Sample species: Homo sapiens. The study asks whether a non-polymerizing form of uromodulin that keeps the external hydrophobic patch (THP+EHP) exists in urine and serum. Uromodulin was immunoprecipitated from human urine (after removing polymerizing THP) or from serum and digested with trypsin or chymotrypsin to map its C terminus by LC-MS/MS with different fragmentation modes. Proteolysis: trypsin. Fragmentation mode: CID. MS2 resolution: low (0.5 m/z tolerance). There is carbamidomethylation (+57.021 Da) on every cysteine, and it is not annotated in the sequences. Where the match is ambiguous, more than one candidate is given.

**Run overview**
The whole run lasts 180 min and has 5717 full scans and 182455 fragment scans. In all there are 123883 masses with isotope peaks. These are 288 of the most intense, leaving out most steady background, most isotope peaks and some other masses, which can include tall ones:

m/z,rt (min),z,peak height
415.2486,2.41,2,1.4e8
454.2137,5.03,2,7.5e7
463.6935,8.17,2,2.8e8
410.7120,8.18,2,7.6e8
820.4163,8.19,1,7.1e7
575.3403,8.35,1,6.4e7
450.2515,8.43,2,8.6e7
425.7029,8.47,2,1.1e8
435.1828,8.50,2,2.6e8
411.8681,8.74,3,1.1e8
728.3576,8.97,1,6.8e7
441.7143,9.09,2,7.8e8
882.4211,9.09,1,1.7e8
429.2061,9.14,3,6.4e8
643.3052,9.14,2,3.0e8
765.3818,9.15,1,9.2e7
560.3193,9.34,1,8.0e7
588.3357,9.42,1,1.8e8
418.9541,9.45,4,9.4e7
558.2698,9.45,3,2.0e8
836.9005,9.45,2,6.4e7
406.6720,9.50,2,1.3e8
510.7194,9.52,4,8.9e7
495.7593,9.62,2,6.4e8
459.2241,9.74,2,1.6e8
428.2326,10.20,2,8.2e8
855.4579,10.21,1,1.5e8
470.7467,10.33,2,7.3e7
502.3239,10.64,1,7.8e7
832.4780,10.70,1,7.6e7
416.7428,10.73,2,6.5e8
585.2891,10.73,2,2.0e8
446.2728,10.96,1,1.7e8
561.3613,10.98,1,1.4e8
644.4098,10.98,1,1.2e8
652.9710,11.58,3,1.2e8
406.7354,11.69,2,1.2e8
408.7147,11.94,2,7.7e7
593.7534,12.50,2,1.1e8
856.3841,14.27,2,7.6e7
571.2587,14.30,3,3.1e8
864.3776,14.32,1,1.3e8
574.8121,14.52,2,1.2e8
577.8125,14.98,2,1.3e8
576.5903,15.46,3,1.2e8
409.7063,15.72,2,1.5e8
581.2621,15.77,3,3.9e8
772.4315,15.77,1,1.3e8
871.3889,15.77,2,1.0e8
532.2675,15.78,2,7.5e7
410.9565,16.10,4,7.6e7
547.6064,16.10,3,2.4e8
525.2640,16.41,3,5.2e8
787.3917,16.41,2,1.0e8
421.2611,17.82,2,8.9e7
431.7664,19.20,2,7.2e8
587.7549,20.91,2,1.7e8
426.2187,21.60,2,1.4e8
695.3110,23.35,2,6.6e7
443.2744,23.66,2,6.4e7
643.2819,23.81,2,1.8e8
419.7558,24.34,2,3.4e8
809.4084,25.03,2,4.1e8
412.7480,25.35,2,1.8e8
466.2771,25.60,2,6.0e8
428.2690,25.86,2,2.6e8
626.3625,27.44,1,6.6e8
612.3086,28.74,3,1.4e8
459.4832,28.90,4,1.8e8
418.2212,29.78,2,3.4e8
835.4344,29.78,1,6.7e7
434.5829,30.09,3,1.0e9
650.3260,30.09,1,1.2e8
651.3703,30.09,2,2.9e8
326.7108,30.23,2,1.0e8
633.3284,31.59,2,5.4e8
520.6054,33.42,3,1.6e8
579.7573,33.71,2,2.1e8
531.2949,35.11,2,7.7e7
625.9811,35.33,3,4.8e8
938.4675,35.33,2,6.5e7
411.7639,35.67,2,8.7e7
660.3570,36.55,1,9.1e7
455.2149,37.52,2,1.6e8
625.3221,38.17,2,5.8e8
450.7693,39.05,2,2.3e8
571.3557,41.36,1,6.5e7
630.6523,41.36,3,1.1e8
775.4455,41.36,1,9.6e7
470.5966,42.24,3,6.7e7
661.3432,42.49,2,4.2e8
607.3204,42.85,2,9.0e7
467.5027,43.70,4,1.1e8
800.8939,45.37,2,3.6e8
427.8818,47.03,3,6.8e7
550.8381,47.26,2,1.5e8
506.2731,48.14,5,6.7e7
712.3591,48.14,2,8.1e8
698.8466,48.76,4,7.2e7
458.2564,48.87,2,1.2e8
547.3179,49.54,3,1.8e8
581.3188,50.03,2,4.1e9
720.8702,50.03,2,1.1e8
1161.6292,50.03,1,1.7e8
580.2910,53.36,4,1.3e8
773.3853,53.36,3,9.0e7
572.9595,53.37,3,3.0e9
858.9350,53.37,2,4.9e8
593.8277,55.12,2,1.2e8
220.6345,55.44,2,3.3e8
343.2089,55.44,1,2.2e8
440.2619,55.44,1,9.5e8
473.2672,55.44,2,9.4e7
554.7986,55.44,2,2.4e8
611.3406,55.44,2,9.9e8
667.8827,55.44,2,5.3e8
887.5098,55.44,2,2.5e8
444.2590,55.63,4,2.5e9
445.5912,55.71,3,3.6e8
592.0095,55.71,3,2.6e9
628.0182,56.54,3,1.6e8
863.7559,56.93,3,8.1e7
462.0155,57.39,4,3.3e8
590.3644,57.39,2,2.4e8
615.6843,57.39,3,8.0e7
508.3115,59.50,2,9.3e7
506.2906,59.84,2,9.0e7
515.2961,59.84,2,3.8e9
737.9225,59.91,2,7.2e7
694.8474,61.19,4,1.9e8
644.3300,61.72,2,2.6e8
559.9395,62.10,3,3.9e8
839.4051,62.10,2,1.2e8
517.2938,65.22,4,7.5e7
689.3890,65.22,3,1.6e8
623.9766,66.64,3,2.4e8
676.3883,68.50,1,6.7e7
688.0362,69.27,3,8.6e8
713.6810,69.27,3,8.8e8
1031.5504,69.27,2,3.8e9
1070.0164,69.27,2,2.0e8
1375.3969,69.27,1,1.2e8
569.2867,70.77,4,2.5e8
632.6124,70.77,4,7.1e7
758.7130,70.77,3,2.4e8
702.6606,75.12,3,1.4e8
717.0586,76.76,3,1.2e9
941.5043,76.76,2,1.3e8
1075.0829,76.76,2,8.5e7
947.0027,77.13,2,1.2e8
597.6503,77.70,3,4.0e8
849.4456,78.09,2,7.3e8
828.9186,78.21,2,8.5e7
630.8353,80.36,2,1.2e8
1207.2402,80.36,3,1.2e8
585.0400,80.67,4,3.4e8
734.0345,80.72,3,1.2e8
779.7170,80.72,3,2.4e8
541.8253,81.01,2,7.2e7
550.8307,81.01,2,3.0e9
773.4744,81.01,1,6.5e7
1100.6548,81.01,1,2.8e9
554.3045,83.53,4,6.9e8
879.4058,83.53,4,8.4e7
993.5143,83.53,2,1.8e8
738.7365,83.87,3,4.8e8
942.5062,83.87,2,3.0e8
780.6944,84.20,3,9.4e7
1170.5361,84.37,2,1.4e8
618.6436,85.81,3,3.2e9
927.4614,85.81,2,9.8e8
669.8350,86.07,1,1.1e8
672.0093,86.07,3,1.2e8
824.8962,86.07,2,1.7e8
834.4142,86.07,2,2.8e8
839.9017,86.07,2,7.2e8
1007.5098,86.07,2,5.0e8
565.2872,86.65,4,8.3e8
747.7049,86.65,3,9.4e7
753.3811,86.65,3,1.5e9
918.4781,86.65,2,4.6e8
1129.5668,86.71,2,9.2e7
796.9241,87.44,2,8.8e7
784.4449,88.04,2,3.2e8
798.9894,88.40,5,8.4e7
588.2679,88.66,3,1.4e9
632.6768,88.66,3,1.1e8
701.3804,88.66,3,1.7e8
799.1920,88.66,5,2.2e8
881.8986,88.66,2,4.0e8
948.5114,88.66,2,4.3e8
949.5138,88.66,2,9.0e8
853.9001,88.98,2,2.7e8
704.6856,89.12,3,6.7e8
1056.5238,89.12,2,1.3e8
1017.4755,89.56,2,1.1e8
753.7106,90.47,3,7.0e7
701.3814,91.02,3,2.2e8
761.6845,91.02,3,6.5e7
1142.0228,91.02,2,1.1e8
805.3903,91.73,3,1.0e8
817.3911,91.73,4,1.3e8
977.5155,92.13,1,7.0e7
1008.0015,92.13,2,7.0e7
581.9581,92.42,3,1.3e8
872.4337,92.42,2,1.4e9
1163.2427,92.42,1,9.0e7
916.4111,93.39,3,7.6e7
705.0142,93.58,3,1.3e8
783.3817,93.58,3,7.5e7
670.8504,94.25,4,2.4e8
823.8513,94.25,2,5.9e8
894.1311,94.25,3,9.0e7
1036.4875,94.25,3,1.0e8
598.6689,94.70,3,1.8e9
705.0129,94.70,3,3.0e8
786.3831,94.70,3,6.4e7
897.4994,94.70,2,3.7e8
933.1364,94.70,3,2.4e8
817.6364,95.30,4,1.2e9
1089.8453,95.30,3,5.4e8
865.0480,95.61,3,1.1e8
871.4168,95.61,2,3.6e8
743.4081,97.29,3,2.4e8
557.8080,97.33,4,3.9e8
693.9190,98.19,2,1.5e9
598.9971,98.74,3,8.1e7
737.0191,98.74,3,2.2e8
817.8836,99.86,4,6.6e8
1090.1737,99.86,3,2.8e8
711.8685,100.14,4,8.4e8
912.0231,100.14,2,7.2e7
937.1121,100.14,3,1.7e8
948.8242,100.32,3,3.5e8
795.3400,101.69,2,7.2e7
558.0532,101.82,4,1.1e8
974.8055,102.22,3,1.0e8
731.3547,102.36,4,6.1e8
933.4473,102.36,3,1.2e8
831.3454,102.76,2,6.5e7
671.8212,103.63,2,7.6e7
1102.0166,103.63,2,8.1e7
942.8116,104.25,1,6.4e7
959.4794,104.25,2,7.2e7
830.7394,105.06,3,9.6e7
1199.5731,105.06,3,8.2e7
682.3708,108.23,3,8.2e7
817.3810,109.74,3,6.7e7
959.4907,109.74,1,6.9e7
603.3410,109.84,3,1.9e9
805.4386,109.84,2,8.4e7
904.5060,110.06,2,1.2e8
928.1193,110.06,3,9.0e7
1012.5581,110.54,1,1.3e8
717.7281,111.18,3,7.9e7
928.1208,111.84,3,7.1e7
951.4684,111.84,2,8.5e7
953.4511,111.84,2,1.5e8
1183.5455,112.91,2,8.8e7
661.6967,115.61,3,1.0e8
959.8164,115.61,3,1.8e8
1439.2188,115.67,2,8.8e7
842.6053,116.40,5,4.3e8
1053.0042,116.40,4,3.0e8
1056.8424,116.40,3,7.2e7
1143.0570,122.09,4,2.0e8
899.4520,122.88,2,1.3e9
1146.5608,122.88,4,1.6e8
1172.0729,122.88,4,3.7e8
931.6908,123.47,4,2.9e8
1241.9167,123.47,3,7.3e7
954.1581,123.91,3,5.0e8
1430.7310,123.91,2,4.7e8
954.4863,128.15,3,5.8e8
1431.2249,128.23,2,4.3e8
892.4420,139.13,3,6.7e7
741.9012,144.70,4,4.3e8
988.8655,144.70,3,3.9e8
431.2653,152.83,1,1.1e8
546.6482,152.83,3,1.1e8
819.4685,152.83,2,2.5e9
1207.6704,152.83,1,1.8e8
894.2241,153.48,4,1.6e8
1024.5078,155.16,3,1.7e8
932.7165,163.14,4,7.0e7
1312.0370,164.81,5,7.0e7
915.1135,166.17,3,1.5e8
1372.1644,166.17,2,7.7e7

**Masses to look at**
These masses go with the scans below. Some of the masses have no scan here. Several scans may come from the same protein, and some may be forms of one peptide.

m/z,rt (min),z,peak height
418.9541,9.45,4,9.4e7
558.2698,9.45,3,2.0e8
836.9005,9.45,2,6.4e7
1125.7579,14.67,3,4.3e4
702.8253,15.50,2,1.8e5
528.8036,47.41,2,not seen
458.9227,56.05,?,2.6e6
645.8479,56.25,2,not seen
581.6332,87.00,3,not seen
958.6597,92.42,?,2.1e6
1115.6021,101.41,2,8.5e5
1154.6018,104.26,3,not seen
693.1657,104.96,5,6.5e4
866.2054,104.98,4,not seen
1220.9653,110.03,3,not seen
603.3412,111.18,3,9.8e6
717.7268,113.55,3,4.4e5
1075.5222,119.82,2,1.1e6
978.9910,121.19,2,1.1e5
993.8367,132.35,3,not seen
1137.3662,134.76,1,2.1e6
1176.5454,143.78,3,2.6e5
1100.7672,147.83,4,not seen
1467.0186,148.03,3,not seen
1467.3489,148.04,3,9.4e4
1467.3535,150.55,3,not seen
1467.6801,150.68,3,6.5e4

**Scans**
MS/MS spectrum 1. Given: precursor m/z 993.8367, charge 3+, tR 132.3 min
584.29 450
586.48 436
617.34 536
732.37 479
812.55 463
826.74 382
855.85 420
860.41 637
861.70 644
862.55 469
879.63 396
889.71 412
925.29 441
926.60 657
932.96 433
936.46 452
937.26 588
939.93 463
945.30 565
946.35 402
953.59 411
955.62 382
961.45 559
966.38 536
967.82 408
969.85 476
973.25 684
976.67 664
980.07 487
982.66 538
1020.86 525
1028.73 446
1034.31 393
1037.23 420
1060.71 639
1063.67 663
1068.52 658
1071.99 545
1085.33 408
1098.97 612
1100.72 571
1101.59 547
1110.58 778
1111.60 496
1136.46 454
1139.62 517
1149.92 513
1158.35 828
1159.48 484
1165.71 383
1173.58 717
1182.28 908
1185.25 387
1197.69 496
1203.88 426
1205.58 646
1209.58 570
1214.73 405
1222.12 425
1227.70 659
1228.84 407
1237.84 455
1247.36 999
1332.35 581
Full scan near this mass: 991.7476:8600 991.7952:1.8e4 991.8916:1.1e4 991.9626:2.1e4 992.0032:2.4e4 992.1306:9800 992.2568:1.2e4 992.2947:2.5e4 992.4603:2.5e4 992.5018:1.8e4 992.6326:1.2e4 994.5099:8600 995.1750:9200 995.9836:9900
Best match: EEQ[+0.9840]YNSTYRVVSVLTVLHQDWLNGK
Match confidence: long shot
Next best: EEQYN[+0.9840]STYRVVSVLTVLHQDWLNGK - long shot
Ion assignments under the best match: 617.34 (y5+) | 732.37 (y6+) | 860.41 (y7+) | 982.66 (y17++) | 1060.71 (b18++) | 1110.58 (y9+) | 1111.60 (y9+ iso1) | 1158.35 (y20++) | 1182.28 (b20++) | 1209.58 (y10+)

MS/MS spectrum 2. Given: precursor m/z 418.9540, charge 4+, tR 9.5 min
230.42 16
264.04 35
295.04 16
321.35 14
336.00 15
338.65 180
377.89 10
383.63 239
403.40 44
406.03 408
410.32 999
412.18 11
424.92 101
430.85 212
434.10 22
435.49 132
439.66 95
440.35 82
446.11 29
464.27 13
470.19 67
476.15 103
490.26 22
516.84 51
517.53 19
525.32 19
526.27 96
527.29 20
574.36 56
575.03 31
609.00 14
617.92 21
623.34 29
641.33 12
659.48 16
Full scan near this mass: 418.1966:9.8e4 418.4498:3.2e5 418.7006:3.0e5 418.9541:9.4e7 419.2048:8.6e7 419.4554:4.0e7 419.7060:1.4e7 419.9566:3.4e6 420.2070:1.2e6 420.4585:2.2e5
Best match: TKPREEQYN[+0.9840]STYR
Match confidence: very likely
Next best: nothing close
Ion assignments: 264.04 (y4++) | 338.65 (y2+) | 383.63 (b9+++) | 435.49 (b7++) | 439.66 (y3+)

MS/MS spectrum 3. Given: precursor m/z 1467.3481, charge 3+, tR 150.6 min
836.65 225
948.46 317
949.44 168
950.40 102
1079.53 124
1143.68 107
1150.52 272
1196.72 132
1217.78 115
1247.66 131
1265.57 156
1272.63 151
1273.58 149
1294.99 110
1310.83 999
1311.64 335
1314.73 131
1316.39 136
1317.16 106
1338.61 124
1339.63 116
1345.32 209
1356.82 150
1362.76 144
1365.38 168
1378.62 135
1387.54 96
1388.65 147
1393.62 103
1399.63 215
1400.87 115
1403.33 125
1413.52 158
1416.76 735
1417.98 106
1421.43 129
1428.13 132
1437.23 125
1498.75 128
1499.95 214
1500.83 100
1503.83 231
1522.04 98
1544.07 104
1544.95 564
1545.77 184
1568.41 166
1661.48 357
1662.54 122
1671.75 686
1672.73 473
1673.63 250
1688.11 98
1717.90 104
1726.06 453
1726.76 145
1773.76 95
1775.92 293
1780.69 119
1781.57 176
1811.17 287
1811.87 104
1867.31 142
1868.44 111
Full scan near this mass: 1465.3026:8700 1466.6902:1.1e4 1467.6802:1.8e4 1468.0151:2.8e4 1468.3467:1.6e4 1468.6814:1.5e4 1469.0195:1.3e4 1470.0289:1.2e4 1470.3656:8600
Best match: GFYPSDIAVEWESNGQPEN[+0.9840]NYKTTPPVLDSDGSFFLYSK
Match confidence: toss-up
Next best: GFYPSDIAVEWESNGQPENN[+0.9840]YKTTPPVLDSDGSFFLYSK - toss-up
Ion assignments under the best match: 948.46 (y8+) | 949.44 (y8+ iso1) | 1079.53 (b10+) | 1150.52 (y10+) | 1265.57 (y11+ or b11+) | 1310.83 (y23++) | 1314.73 (b23++) | 1365.38 (b24++) | 1378.62 (y12+) | 1399.63 (y37+++) | 1403.33 (y25++) | 1413.52 (b25++) | 1503.83 (y27++) | 1568.41 (y28++ or b28++) | 1661.48 (y29++) | 1671.75 (y15+) | 1672.73 (y15+ iso1) | 1726.06 (y30++) | 1726.76 (b31++) | 1780.69 (b16+) | 1867.31 (y33++)

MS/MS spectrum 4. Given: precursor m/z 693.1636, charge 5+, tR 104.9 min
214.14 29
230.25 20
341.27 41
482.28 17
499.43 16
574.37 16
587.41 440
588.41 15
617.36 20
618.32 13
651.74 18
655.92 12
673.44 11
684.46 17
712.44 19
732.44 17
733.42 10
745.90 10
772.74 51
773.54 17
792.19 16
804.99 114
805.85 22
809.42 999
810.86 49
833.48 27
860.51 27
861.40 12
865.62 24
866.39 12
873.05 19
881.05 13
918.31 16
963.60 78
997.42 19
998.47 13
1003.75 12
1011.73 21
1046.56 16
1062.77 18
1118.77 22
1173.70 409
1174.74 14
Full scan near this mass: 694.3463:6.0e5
Best match: TKPREEQYNSTYRVVSVLTVLHQDWLN[+0.9840]GK
Match confidence: toss-up
Next best: TKPREEQYN[+0.9840]STYRVVSVLTVLHQDWLNGK - long shot; TKPREEQ[+0.9840]YNSTYRVVSVLTVLHQDWLNGK - long shot
Ion assignments under the best match: 230.25 (b2+) | 772.74 (y20+++) | 804.99 (y21-H2O+++) | 810.86 (y21+++)

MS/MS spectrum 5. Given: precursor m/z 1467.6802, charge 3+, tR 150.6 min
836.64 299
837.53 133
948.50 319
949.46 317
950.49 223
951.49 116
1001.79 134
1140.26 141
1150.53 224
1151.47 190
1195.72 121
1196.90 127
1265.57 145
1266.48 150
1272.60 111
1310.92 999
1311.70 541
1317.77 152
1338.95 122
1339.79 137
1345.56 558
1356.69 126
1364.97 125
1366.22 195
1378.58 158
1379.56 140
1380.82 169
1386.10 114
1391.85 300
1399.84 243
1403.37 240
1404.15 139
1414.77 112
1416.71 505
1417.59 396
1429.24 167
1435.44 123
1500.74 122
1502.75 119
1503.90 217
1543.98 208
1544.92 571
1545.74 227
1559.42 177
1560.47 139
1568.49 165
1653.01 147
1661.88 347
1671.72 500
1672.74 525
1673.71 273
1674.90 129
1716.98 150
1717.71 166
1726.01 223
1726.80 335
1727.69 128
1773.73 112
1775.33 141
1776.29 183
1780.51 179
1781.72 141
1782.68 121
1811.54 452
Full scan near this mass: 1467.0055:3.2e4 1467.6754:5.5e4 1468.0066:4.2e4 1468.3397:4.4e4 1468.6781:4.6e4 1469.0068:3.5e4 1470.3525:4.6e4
Best match: GFYPSDIAVEWESN[+0.9840]GQPEN[+0.9840]NYKTTPPVLDSDGSFFLYSK
Match confidence: long shot
Next best: GFYPSDIAVEWESN[+0.9840]GQPENN[+0.9840]YKTTPPVLDSDGSFFLYSK - long shot; GFYPSDIAVEWESNGQPEN[+0.9840]NYKTTPPVLDSDGSFFLYSK isolated at M+1 - long shot; GFYPSDIAVEWESNGQPENN[+0.9840]YKTTPPVLDSDGSFFLYSK isolated at M+1 - long shot
Ion assignments under the best match: 836.64 (y15++) | 948.50 (y8+) | 1001.79 (y18++) | 1140.26 (y20++) | 1150.53 (y10+) | 1151.47 (y10+ iso1) | 1265.57 (y11+ or b11+) | 1310.92 (y23++) | 1345.56 (y36+++) | 1356.69 (b24-H2O++) | 1378.58 (y12+) | 1379.56 (y12+ iso1) | 1399.84 (y37+++) | 1403.37 (y25++) | 1661.88 (y29++) | 1671.72 (y15+) | 1672.74 (y15+ iso1) | 1776.29 (y31++) | 1811.54 (y32++)

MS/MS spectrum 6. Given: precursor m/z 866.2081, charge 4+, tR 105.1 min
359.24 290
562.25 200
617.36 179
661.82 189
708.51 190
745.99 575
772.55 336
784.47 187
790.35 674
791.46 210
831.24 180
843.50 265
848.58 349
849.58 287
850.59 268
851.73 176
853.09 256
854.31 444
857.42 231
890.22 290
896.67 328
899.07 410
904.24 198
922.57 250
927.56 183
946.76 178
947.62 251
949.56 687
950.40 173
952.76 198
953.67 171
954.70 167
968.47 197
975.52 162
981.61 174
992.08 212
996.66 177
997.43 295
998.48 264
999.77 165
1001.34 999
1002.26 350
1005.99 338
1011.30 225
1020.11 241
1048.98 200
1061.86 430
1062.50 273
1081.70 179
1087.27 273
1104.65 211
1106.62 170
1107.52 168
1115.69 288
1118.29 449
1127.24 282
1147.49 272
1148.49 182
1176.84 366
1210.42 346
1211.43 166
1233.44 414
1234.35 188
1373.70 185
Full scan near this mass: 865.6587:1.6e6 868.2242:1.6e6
Best match: TKPREEQYN[+0.9840]STYRVVSVLTVLHQDWLNGK
Match confidence: long shot
Next best: TKPREEQ[+0.9840]YNSTYRVVSVLTVLHQDWLNGK - long shot
Ion assignments under the best match: 617.36 (y5+) | 772.55 (y20+++) | 843.50 (y7-NH3+) | 949.56 (b24+++) | 997.43 (y8+) | 1011.30 (b17-H2O++ or b25+++) | 1020.11 (b17++) | 1118.29 (b19-H2O++) | 1127.24 (b19++) | 1147.49 (b9+) | 1148.49 (b9+ iso1) | 1176.84 (b20++) | 1233.44 (b21++)

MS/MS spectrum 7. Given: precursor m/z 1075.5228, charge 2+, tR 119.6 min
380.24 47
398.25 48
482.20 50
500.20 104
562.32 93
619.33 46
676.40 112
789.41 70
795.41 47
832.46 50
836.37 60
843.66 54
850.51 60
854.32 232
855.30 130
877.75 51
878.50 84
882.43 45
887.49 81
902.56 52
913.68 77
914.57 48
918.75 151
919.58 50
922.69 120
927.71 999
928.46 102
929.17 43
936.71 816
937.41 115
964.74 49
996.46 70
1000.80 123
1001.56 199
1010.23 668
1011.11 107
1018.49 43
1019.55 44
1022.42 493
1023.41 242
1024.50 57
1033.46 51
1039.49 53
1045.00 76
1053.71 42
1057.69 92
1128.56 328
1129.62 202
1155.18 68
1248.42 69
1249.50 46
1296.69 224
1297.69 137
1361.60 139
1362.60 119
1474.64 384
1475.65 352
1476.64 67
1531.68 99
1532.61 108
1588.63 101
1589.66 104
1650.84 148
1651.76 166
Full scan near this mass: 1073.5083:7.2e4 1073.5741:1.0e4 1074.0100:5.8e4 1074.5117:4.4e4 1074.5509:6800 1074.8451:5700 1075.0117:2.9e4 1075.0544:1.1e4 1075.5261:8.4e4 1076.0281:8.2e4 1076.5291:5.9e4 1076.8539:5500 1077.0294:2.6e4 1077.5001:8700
Best match: THTCPPCPAPELLGGPSVFL
Match confidence: near certain
Next best: nothing close
Ion assignments: 482.20 (b4-H2O+) | 500.20 (b4+) | 562.32 (y5+) | 619.33 (y6+) | 676.40 (y7+) | 789.41 (y8+) | 836.37 (b7-H2O+) | 854.32 (b7+) | 855.30 (b7+ iso1) | 902.56 (y9+) | 936.71 (b18++) | 1010.23 (b19++) | 1022.42 (b9+) | 1023.41 (b9+ iso1) | 1128.56 (y11+) | 1129.62 (y11+ iso1) | 1248.42 (b11+) | 1249.50 (b11+ iso1) | 1296.69 (y13+) | 1297.69 (y13+ iso1) | 1361.60 (b12+) | 1362.60 (b12+ iso1) | 1474.64 (b13+) | 1475.65 (b13+ iso1) | 1531.68 (b14+) | 1532.61 (b14+ iso1) | 1588.63 (b15+) | 1589.66 (b15+ iso1) | 1650.84 (y16+) | 1651.76 (y16+ iso1)

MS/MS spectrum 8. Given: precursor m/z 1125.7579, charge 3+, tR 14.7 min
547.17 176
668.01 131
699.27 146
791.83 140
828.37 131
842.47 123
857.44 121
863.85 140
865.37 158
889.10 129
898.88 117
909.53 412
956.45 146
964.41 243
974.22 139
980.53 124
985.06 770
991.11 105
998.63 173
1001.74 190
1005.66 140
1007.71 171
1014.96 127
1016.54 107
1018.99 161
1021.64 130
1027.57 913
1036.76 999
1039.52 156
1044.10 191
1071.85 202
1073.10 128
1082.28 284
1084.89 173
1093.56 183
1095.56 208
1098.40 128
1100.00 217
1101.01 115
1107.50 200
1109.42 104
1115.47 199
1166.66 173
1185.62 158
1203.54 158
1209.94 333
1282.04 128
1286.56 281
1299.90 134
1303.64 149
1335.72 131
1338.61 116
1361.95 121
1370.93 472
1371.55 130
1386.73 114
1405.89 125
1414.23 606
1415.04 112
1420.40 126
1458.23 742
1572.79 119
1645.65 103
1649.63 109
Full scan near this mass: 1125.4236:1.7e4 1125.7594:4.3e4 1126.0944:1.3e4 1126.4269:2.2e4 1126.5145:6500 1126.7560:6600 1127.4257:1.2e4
Best match: TGSSQSSCCGQYGSGGSQSCSNGQHEYGSCGR isolated at M+1
Match confidence: long shot
Next best: TGSSQSSCCGQ[+0.9840]YGSGGSQSCSNGQHEYGSCGR - long shot; TGSSQSSCCGQYGSGGSQSCSN[+0.9840]GQHEYGSCGR - long shot
Ion assignments under the best match: 699.27 (y6+) | 828.37 (y7+) | 863.85 (y15++) | 889.10 (b18++) | 964.41 (y18++) | 1014.96 (y28+++) | 1027.57 (y20-H2O++) | 1036.76 (y20++) | 1093.56 (y9+) | 1303.64 (b12+) | 1338.61 (b26++) | 1370.93 (y25++) | 1414.23 (y26++) | 1420.40 (b27++)

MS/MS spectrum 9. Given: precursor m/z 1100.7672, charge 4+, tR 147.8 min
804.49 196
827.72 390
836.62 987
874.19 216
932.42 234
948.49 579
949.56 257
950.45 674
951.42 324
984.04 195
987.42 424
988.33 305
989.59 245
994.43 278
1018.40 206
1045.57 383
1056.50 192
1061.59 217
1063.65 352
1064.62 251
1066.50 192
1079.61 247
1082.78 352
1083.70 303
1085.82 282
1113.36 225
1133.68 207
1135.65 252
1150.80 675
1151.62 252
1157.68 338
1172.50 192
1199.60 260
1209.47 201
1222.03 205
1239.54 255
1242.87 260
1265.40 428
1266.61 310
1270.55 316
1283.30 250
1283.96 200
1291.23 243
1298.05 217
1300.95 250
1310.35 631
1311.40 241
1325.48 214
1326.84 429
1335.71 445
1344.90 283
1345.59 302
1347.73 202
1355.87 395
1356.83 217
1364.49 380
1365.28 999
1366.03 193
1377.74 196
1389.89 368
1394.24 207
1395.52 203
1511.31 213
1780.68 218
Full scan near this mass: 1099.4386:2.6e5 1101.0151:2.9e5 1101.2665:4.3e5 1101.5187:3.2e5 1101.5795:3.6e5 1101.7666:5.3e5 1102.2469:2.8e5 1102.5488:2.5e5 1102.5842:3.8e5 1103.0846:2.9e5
Best match: GFYPSDIAVEWESNGQPENNYKTTPPVLDSDGSFFLYSK isolated at M+1
Match confidence: likely
Next best: nothing close
Ion assignments: 804.49 (y6+) | 836.62 (y15++) | 932.42 (b9-H2O+) | 948.49 (y8+) | 949.56 (y8+ iso1) | 950.45 (b9+) | 951.42 (b9+ iso1) | 1045.57 (y28+++ or y9-H2O+) | 1063.65 (y9+) | 1064.62 (y9+ iso1) | 1079.61 (b10+) | 1150.80 (y30+++ or y10+) | 1199.60 (b21++) | 1265.40 (y11+ or b11+) | 1310.35 (y23++) | 1344.90 (y36+++) | 1364.49 (b24++) | 1511.31 (b27++) | 1780.68 (b16+)

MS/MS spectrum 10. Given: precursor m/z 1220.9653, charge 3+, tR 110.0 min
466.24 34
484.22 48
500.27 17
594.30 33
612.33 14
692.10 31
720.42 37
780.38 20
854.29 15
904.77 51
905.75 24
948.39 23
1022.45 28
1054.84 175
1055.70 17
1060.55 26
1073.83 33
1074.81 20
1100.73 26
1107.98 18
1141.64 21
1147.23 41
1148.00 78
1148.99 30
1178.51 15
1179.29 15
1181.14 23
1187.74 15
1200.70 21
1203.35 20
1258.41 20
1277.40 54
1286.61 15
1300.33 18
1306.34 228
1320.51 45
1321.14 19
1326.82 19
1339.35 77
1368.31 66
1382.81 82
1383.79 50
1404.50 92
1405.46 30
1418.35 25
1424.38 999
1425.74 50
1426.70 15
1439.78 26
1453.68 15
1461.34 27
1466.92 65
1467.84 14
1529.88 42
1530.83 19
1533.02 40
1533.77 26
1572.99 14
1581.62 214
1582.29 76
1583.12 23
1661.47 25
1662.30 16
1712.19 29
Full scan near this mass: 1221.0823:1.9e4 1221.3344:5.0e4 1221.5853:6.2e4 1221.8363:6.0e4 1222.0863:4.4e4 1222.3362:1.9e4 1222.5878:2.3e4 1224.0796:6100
Best match: THTCPPCPAPELLGGPSVFLFPPKPKDTLMISR
Match confidence: very likely
Next best: nothing close
Ion assignments: 720.42 (y6+) | 1022.45 (b9+) | 1054.84 (y29+++) | 1060.55 (y9+) | 1320.51 (y24++) | 1382.81 (y12+) | 1383.79 (y12+ iso1) | 1404.50 (y26++) | 1529.88 (y13+) | 1530.83 (y13+ iso1) | 1533.02 (y28++) | 1581.62 (y29++) | 1661.47 (y30++) | 1712.19 (y31++)

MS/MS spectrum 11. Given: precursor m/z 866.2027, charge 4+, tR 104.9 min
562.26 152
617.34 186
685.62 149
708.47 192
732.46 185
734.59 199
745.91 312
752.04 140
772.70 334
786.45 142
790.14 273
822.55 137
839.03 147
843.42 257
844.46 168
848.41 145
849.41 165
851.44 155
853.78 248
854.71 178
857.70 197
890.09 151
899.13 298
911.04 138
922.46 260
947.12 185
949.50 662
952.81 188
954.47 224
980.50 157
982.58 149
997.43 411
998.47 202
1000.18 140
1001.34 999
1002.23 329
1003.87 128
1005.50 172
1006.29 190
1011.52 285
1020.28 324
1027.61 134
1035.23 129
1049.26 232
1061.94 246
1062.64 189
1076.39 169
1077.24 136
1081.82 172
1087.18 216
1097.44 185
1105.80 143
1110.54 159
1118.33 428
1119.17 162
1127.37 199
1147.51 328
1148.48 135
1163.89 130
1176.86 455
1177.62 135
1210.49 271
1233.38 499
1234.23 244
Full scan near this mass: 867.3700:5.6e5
Best match: TKPREEQYN[+0.9840]STYRVVSVLTVLHQDWLNGK
Match confidence: toss-up
Next best: TKPREEQ[+0.9840]YNSTYRVVSVLTVLHQDWLNGK - long shot
Ion assignments under the best match: 617.34 (y5+) | 732.46 (y6+) | 772.70 (y20+++) | 851.44 (b7-H2O+) | 949.50 (b24+++) | 982.58 (y17++) | 997.43 (y8+) | 998.47 (y8+ iso1) | 1020.28 (b17++) | 1110.54 (y9+) | 1127.37 (b19++) | 1147.51 (b9+) | 1148.48 (b9+ iso1) | 1176.86 (b20++) | 1233.38 (b21++)

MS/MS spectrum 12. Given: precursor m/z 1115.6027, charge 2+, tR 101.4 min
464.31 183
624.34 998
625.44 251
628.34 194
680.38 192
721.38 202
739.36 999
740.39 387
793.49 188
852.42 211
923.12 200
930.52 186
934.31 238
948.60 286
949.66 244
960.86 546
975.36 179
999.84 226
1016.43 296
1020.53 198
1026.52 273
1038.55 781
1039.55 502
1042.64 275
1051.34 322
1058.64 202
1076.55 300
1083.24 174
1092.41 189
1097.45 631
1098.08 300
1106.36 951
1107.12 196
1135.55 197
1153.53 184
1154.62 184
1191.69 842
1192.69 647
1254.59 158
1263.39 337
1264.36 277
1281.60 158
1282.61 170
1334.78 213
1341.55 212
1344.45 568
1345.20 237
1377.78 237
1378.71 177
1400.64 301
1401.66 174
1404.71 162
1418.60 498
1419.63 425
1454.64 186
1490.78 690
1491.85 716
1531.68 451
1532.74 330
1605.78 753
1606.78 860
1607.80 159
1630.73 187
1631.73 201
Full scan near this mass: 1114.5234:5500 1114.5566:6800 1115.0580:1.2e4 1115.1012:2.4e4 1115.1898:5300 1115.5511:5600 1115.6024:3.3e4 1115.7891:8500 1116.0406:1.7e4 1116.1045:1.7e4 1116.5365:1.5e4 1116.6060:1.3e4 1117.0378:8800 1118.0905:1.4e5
Best match: VVSVLTVLHQDWLN[+0.9840]GKEYK isolated at M+1
Match confidence: very likely
Next best: nothing close
Ion assignments: 624.34 (y5+) | 625.44 (y5+ iso1) | 680.38 (b7-H2O+) | 721.38 (y6-H2O+) | 739.36 (y6+) | 740.39 (y6+ iso1) | 793.49 (b8-H2O+) | 852.42 (y7+) | 923.12 (y15++) | 930.52 (b9-H2O+) | 948.60 (b9+) | 1016.43 (y17++) | 1020.53 (y8-H2O+) | 1038.55 (y8+) | 1039.55 (y8+ iso1) | 1058.64 (b10-H2O+) | 1076.55 (b10+) | 1106.36 (precursor-H2O++) | 1135.55 (y9-H2O+) | 1153.53 (y9+) | 1191.69 (b11+) | 1192.69 (b11+ iso1) | 1281.60 (y10+) | 1377.78 (b12+) | 1378.71 (b12+ iso1) | 1418.60 (y11+) | 1419.63 (y11+ iso1) | 1490.78 (b13+) | 1491.85 (b13+ iso1) | 1531.68 (y12+) | 1532.74 (y12+ iso1) | 1605.78 (b14+) | 1606.78 (b14+ iso1) | 1630.73 (y13+) | 1631.73 (y13+ iso1)

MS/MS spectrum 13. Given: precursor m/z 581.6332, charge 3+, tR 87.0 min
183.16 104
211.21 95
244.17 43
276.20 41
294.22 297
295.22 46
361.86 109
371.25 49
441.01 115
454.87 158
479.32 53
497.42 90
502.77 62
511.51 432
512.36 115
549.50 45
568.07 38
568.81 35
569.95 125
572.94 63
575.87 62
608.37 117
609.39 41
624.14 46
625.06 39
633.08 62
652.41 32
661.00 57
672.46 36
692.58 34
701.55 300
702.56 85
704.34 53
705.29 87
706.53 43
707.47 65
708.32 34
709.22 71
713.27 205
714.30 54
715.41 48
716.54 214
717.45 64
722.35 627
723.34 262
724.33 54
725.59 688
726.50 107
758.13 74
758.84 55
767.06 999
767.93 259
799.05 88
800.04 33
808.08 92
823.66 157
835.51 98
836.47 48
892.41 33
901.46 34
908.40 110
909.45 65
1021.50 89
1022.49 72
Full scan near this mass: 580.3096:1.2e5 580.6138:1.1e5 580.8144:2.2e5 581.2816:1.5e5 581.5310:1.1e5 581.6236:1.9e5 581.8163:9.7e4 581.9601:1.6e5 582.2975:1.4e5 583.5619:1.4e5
Best match: PIMHQDWLNGKEFK
Match confidence: near certain
Next best: nothing close
Ion assignments: 183.16 (a2+) | 211.21 (b2+) | 294.22 (y2+) | 361.86 (b6++ or y6++) | 441.01 (b11+++) | 454.87 (b7++) | 479.32 (b4+) | 511.51 (y8++ or b8++) | 608.37 (y5+) | 609.39 (y5+ iso1) | 633.08 (y10++) | 661.00 (b11++) | 701.55 (y11++) | 705.29 (b6-NH3+ or y6-NH3+) | 716.54 (b12-H2O++) | 722.35 (b6+ or y6+) | 725.59 (b12++) | 767.06 (y12++) | 799.05 (b13++) | 823.66 (y13++) | 835.51 (y7+) | 836.47 (y7+ iso1) | 908.40 (b7+) | 909.45 (b7+ iso1) | 1021.50 (b8+ or y8+)

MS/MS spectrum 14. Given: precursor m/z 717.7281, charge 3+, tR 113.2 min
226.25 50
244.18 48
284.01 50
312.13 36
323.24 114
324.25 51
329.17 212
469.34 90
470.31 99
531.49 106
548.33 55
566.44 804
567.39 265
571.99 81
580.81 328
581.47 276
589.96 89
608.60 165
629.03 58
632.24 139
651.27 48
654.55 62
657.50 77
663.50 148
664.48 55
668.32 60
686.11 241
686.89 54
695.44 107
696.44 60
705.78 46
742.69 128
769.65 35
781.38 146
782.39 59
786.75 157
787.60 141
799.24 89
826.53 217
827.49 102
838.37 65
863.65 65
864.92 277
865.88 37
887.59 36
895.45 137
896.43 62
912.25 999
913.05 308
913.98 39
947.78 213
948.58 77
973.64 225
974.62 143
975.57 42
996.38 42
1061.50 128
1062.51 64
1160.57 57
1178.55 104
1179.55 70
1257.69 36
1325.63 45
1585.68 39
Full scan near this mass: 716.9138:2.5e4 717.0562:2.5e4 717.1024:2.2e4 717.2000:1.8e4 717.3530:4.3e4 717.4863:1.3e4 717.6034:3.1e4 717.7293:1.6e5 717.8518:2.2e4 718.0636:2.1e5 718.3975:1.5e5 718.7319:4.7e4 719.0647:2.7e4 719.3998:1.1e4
Best match: CPAPELLGGPSVFLFPPKPK
Match confidence: near certain
Next best: nothing close
Ion assignments: 244.18 (y2+) | 329.17 (b3+) | 469.34 (y4+) | 531.49 (b11-H2O++) | 548.33 (y5-H2O+) | 566.44 (y5+) | 567.39 (y5+ iso1) | 580.81 (y10++ or b12-H2O++) | 589.96 (b12++) | 608.60 (y17+++) | 629.03 (y11++) | 632.24 (y18+++) | 654.55 (b13-H2O++) | 657.50 (y12++) | 663.50 (b13++) | 668.32 (b6+) | 686.11 (y13++) | 695.44 (y6-H2O+) | 742.69 (y14++) | 781.38 (b7+) | 782.39 (b7+ iso1) | 799.24 (y15++) | 826.53 (y7+) | 827.49 (y7+ iso1) | 838.37 (b8+) | 863.65 (y16++) | 895.45 (b9+) | 896.43 (b9+ iso1) | 912.25 (y17++) | 947.78 (y18++) | 973.64 (y8+) | 974.62 (y8+ iso1) | 996.38 (y19++) | 1061.50 (b11-H2O+) | 1062.51 (b11-H2O+ iso1) | 1160.57 (b12-H2O+) | 1178.55 (b12+) | 1179.55 (b12+ iso1) | 1325.63 (b13+)

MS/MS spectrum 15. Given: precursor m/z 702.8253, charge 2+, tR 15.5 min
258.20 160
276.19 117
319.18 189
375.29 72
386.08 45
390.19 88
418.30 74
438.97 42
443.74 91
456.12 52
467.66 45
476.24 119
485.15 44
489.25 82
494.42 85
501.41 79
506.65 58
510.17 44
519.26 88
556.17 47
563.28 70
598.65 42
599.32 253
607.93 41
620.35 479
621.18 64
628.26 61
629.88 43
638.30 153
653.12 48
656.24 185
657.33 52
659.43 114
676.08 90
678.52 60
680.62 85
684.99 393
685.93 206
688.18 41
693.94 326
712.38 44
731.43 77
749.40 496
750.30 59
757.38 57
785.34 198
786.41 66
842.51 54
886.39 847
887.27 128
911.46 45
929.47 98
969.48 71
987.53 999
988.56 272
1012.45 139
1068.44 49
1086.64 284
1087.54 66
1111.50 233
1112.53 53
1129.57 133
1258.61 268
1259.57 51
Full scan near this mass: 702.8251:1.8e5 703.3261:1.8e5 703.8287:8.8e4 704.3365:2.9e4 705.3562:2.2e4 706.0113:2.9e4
Best match: CQVMHEGSTVEK
Match confidence: very likely
Next best: nothing close
Ion assignments: 258.20 (y2-H2O+) | 276.19 (y2+) | 375.29 (y3+) | 443.74 (y8++) | 476.24 (y4+) | 501.41 (b4-H2O+) | 519.26 (b4+) | 563.28 (y5+) | 620.35 (y6+) | 621.18 (y6+ iso1) | 628.26 (a5+) | 638.30 (b5-H2O+) | 656.24 (b5+) | 657.33 (b5+ iso1) | 693.94 (precursor-H2O++) | 731.43 (y7-H2O+) | 749.40 (y7+) | 750.30 (y7+ iso1) | 757.38 (a6+) | 785.34 (b6+) | 786.41 (b6+ iso1) | 842.51 (b7+) | 886.39 (y8+) | 887.27 (y8+ iso1) | 911.46 (b8-H2O+) | 929.47 (b8+) | 1012.45 (b9-H2O+) | 1111.50 (b10-H2O+) | 1129.57 (b10+) | 1258.61 (b11+) | 1259.57 (b11+ iso1)

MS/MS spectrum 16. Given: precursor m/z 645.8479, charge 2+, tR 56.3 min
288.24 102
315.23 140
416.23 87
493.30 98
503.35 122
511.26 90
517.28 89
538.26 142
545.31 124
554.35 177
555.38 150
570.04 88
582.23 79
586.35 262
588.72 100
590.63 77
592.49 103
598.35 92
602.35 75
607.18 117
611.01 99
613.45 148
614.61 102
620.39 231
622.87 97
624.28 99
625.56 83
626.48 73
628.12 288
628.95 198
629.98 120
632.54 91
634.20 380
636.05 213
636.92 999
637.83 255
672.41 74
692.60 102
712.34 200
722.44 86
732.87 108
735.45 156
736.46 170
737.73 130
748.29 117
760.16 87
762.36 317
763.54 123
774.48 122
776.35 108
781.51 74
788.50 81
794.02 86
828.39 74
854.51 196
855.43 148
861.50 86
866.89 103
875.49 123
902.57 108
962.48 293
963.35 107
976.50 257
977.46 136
Best match: no reliable match

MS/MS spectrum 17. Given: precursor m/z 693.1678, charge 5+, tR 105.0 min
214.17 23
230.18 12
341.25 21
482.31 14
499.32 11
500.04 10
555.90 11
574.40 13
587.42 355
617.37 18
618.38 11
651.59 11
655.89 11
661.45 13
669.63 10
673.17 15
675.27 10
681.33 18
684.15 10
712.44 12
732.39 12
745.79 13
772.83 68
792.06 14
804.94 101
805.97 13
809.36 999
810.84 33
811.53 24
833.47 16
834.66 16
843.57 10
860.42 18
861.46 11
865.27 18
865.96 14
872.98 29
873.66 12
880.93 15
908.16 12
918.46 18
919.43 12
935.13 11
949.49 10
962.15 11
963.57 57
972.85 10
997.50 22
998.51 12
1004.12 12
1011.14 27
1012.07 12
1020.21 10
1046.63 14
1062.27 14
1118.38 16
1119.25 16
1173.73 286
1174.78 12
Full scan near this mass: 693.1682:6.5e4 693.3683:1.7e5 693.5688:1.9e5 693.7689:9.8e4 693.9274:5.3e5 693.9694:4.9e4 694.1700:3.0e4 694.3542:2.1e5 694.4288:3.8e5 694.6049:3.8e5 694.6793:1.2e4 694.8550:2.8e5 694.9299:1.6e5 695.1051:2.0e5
Best match: TKPREEQYNSTYRVVSVLTVLHQDWLNGK isolated at M+1
Match confidence: likely
Next best: TKPREEQYN[+0.9840]STYRVVSVLTVLHQDWLNGK - long shot
Ion assignments under the best match: 772.83 (y20+++) | 810.84 (y21+++) | 997.50 (y8+) | 998.51 (y8+ iso1)

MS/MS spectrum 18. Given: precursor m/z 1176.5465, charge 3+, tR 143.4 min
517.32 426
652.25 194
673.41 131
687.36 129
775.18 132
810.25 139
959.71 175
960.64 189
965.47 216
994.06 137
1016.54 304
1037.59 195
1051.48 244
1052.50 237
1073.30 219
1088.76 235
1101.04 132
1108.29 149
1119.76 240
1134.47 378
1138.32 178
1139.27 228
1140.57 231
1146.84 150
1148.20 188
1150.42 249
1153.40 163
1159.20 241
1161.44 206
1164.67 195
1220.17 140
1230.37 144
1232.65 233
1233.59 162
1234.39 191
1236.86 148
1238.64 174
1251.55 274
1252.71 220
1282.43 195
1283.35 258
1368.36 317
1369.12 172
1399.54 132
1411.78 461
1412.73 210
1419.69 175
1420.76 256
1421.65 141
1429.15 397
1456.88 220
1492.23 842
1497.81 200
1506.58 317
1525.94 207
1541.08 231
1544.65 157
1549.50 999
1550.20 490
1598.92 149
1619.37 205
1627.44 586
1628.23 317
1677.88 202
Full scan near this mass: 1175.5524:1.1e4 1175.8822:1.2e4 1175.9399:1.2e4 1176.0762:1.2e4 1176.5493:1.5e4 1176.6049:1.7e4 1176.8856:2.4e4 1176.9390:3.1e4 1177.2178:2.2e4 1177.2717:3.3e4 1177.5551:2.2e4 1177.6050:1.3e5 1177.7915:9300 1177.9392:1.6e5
Best match: NCGVN[+0.9840]CSGDVFTALIGEIASPNYPKPYPENSR
Match confidence: likely
Next best: nothing close
Ion assignments: 775.18 (b7-H2O+ or y13++) | 965.47 (b9+) | 1016.54 (y18++) | 1073.30 (y19++) | 1159.20 (y21++) | 1232.65 (y22++ or y10-H2O+) | 1282.43 (y23++) | 1368.36 (y25++) | 1411.78 (y26++) | 1549.50 (y28++) | 1598.92 (y29++) | 1627.44 (y30++)

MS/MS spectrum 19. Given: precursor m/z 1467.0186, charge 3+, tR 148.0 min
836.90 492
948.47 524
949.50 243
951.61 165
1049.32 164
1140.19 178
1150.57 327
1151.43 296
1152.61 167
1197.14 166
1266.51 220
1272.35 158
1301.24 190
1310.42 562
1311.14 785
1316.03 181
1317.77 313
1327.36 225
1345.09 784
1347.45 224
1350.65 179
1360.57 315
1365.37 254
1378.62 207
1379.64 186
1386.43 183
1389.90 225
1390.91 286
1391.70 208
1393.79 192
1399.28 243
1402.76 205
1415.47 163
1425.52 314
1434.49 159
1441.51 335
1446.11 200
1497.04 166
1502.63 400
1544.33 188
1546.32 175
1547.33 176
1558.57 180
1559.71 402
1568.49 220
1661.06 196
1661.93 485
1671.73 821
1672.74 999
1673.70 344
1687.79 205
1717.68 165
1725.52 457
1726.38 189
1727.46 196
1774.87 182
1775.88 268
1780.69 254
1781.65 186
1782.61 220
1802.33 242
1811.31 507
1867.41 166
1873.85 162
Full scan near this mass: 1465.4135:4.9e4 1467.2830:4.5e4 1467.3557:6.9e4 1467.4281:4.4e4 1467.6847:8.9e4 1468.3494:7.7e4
Best match: GFYPSDIAVEWESNGQPENNYKTTPPVLDSDGSFFLYSK
Match confidence: very likely
Next best: nothing close
Ion assignments: 948.47 (y8+) | 949.50 (y8+ iso1) | 1140.19 (y20++) | 1150.57 (y10+) | 1151.43 (y10+ iso1) | 1197.14 (y21++) | 1301.24 (y23-H2O++) | 1310.42 (y23++) | 1378.62 (y12+) | 1379.64 (y12+ iso1) | 1399.28 (y37+++) | 1402.76 (y25++) | 1661.06 (y29++) | 1671.73 (y15+) | 1672.74 (y15+ iso1) | 1725.52 (y30++) | 1774.87 (y31++) | 1780.69 (b16+) | 1781.65 (b16+ iso1) | 1873.85 (y17+)

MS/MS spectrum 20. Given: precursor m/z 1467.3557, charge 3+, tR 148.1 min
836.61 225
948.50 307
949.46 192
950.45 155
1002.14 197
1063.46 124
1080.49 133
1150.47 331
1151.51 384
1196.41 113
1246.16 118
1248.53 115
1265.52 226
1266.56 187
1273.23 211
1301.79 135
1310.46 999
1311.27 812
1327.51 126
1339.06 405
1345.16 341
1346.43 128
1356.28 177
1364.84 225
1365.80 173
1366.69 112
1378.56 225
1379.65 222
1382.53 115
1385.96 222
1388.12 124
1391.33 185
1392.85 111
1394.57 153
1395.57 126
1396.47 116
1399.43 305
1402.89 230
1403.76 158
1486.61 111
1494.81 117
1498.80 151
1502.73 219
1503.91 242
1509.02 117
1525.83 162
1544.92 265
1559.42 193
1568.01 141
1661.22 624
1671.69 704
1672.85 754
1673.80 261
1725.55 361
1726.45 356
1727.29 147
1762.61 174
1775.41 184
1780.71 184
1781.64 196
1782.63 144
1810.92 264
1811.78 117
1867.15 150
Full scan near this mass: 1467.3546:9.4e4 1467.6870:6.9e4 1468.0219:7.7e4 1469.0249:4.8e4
Best match: GFYPSDIAVEWESN[+0.9840]GQPENNYKTTPPVLDSDGSFFLYSK
Match confidence: long shot
Next best: GFYPSDIAVEWESNGQPEN[+0.9840]NYKTTPPVLDSDGSFFLYSK - long shot; GFYPSDIAVEWESNGQPENN[+0.9840]YKTTPPVLDSDGSFFLYSK - long shot
Ion assignments under the best match: 836.61 (y15++) | 948.50 (y8+) | 949.46 (y8+ iso1) | 1063.46 (y9+) | 1150.47 (y10+) | 1248.53 (y11-NH3+ or b11-NH3+) | 1265.52 (y11+ or b11+) | 1310.46 (y23++) | 1345.16 (y36+++) | 1356.28 (b24-H2O++) | 1378.56 (y12+) | 1379.65 (y12+ iso1) | 1394.57 (b12+) | 1395.57 (b12+ iso1) | 1399.43 (y37+++) | 1402.89 (y25++) | 1494.81 (y27-H2O++) | 1502.73 (b27-H2O++) | 1503.91 (y27++) | 1661.22 (y29++) | 1671.69 (y15+) | 1672.85 (y15+ iso1) | 1725.55 (y30++) | 1775.41 (y31++) | 1810.92 (y32++)

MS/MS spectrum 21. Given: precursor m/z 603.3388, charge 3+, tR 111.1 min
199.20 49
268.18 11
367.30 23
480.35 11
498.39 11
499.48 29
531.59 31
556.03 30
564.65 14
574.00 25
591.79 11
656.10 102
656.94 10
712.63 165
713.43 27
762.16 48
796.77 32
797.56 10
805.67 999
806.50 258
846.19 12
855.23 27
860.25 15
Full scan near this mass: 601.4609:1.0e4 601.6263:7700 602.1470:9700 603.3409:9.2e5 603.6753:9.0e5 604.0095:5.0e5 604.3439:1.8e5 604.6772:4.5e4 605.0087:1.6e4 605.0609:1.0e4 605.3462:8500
Best match: VVSVLTVLHQDWLNGK
Match confidence: near certain
Next best: nothing close
Ion assignments: 199.20 (b2+) | 367.30 (b4-H2O+) | 498.39 (b5+) | 499.48 (y8++) | 556.03 (y9++) | 656.10 (y11++) | 712.63 (y12++) | 762.16 (y13++) | 805.67 (y14++) | 855.23 (y15++)

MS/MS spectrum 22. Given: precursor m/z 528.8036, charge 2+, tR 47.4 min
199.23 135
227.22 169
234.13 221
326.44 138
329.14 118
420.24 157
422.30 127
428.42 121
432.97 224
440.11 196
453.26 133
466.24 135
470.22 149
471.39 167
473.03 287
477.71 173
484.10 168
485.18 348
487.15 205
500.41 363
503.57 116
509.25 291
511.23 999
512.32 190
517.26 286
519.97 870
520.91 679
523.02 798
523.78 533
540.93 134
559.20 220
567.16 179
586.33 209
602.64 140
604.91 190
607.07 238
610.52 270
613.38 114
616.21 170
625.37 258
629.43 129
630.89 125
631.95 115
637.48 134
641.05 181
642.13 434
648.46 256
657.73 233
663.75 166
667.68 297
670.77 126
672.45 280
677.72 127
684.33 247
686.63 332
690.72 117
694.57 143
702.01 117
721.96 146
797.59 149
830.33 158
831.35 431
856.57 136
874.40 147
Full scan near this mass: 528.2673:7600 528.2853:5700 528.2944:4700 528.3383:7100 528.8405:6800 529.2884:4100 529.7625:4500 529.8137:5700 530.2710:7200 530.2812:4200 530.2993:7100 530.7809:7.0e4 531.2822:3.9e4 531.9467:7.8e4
Best match: no confident match

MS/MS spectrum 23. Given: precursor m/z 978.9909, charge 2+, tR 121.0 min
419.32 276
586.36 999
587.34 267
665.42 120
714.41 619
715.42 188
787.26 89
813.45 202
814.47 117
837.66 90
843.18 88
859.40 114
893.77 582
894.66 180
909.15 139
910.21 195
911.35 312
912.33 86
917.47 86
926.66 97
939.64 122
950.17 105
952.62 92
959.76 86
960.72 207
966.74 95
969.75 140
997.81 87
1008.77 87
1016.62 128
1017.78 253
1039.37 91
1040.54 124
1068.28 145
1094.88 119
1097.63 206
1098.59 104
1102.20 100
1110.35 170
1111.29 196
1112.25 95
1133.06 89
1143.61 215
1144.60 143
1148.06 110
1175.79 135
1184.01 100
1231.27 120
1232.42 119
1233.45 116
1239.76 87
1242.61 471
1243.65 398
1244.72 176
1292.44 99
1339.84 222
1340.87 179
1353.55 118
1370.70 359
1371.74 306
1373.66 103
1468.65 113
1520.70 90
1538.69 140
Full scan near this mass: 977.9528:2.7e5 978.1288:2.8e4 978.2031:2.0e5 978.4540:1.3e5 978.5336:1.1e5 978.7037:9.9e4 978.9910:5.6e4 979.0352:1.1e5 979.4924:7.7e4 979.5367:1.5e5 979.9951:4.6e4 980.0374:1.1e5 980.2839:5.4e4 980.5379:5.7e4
Best match: IYVLDGTQN[+0.9840]DTAFVFPR
Match confidence: toss-up
Next best: IYVLDGTQ[+0.9840]NDTAFVFPR - long shot
Ion assignments under the best match: 419.32 (y3+) | 586.36 (b5-H2O+) | 587.34 (b5-H2O+ iso1) | 665.42 (y5+) | 837.66 (y7+) | 952.62 (y8+) | 1292.44 (b12+) | 1353.55 (y12+) | 1468.65 (y13+) | 1520.70 (b14-H2O+) | 1538.69 (b14+)

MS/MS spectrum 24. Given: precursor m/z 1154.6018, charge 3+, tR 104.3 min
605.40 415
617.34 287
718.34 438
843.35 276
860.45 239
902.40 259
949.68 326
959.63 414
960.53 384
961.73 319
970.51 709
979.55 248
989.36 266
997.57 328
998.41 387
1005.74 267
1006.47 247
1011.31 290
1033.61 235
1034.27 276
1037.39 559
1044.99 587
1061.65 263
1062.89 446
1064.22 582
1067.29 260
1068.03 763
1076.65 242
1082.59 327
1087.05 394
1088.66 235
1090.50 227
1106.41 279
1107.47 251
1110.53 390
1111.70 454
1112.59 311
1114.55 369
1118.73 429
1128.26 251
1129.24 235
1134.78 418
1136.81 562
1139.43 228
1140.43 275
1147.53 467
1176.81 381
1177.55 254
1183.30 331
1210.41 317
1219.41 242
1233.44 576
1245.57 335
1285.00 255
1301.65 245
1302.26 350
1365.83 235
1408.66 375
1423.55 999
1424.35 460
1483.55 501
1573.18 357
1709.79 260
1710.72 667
Best match: TKPREEQYN[+0.9840]STYRVVSVLTVLHQDWLNGK
Match confidence: toss-up
Next best: TKPREEQ[+0.9840]YNSTYRVVSVLTVLHQDWLNGK - long shot
Ion assignments under the best match: 605.40 (y10++) | 617.34 (y5+) | 718.34 (b18+++) | 843.35 (y7-NH3+) | 860.45 (y7+) | 970.51 (b16++) | 979.55 (y8-H2O+) | 997.57 (y8+) | 1011.31 (b25+++ or b17-H2O++) | 1064.22 (y18++) | 1076.65 (b18++) | 1087.05 (b27+++) | 1110.53 (y9+) | 1114.55 (y19++) | 1147.53 (b9+) | 1176.81 (b20++) | 1233.44 (b21++) | 1301.65 (b22++) | 1365.83 (b23++) | 1423.55 (y12+ or b24++) | 1573.18 (b26++)

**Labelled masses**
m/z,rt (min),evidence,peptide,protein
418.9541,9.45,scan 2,TKPREEQYN[+0.9840]STYR,Immunoglobulin gamma-1 heavy chain (P0DOX5) (or a close relative)
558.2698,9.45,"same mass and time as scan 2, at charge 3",TKPREEQYN[+0.9840]STYR,Immunoglobulin gamma-1 heavy chain (P0DOX5) (or a close relative)
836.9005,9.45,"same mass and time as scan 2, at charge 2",TKPREEQYN[+0.9840]STYR,Immunoglobulin gamma-1 heavy chain (P0DOX5) (or a close relative)
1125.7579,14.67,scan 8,TGSSQSSCCGQYGSGGSQSCSNGQHEYGSCGR isolated at M+1 (only a guess),"FLG2, a contaminant, if the peptide is right"
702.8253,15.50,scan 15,CQVMHEGSTVEK,IGLL1
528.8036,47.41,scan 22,unknown,-
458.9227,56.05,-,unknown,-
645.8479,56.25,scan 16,unknown,-
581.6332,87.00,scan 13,PIMHQDWLNGKEFK,-
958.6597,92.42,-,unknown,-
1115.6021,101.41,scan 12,VVSVLTVLHQDWLN[+0.9840]GKEYK isolated at M+1,Immunoglobulin gamma-1 heavy chain (P0DOX5) (or a close relative)
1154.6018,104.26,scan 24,TKPREEQYN[+0.9840]STYRVVSVLTVLHQDWLNGK (site uncertain),Immunoglobulin gamma-1 heavy chain (P0DOX5) (or a close relative)
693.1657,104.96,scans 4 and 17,TKPREEQYNSTYRVVSVLTVLHQDWLNGK isolated at M+1 (uncertain),Immunoglobulin gamma-1 heavy chain (P0DOX5) (or a close relative)
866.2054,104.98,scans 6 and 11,TKPREEQYN[+0.9840]STYRVVSVLTVLHQDWLNGK (site uncertain),Immunoglobulin gamma-1 heavy chain (P0DOX5) (or a close relative)
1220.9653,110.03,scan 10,THTCPPCPAPELLGGPSVFLFPPKPKDTLMISR,Immunoglobulin gamma-1 heavy chain (P0DOX5) (or a close relative)
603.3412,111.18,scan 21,VVSVLTVLHQDWLNGK,Immunoglobulin gamma-1 heavy chain (P0DOX5) (or a close relative)
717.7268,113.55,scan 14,CPAPELLGGPSVFLFPPKPK,Immunoglobulin gamma-1 heavy chain (P0DOX5) (or a close relative)
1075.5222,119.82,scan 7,THTCPPCPAPELLGGPSVFL,Immunoglobulin gamma-1 heavy chain (P0DOX5) (or a close relative)
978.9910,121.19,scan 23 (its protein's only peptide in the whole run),IYVLDGTQN[+0.9840]DTAFVFPR (only a guess),"OLFML3, if the peptide is right (rests on one peptide)"
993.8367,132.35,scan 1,EEQ[+0.9840]YNSTYRVVSVLTVLHQDWLNGK (only a guess),"Immunoglobulin gamma-1 heavy chain (P0DOX5) (or a close relative), if the peptide is right"
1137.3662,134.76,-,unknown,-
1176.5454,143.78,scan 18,NCGVN[+0.9840]CSGDVFTALIGEIASPNYPKPYPENSR (uncertain),"C1S, if the peptide is right"
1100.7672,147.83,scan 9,GFYPSDIAVEWESNGQPENNYKTTPPVLDSDGSFFLYSK isolated at M+1 (uncertain),"Immunoglobulin gamma-1 heavy chain (P0DOX5) (or a close relative), if the peptide is right"
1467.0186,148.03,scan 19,GFYPSDIAVEWESNGQPENNYKTTPPVLDSDGSFFLYSK,Immunoglobulin gamma-1 heavy chain (P0DOX5) (or a close relative)
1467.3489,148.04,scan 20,GFYPSDIAVEWESN[+0.9840]GQPENNYKTTPPVLDSDGSFFLYSK (only a guess),"Immunoglobulin gamma-1 heavy chain (P0DOX5) (or a close relative), if the peptide is right"
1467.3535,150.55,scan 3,GFYPSDIAVEWESNGQPEN[+0.9840]NYKTTPPVLDSDGSFFLYSK (only a guess),"Immunoglobulin gamma-1 heavy chain (P0DOX5) (or a close relative), if the peptide is right"
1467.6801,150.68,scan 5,GFYPSDIAVEWESN[+0.9840]GQPEN[+0.9840]NYKTTPPVLDSDGSFFLYSK (only a guess),"Immunoglobulin gamma-1 heavy chain (P0DOX5) (or a close relative), if the peptide is right"

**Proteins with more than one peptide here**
- Scans 2, 7, 10, 11, 12, 14, 17, 19, 21 and 24: 8 peptides of Immunoglobulin gamma-1 heavy chain (P0DOX5). These scans cover residues 225-257, 291-322 and 373-411 of its 449 residues. Each could also come from a close relative. Scans 1, 3, 4, 5, 6, 9 and 20 may belong here too.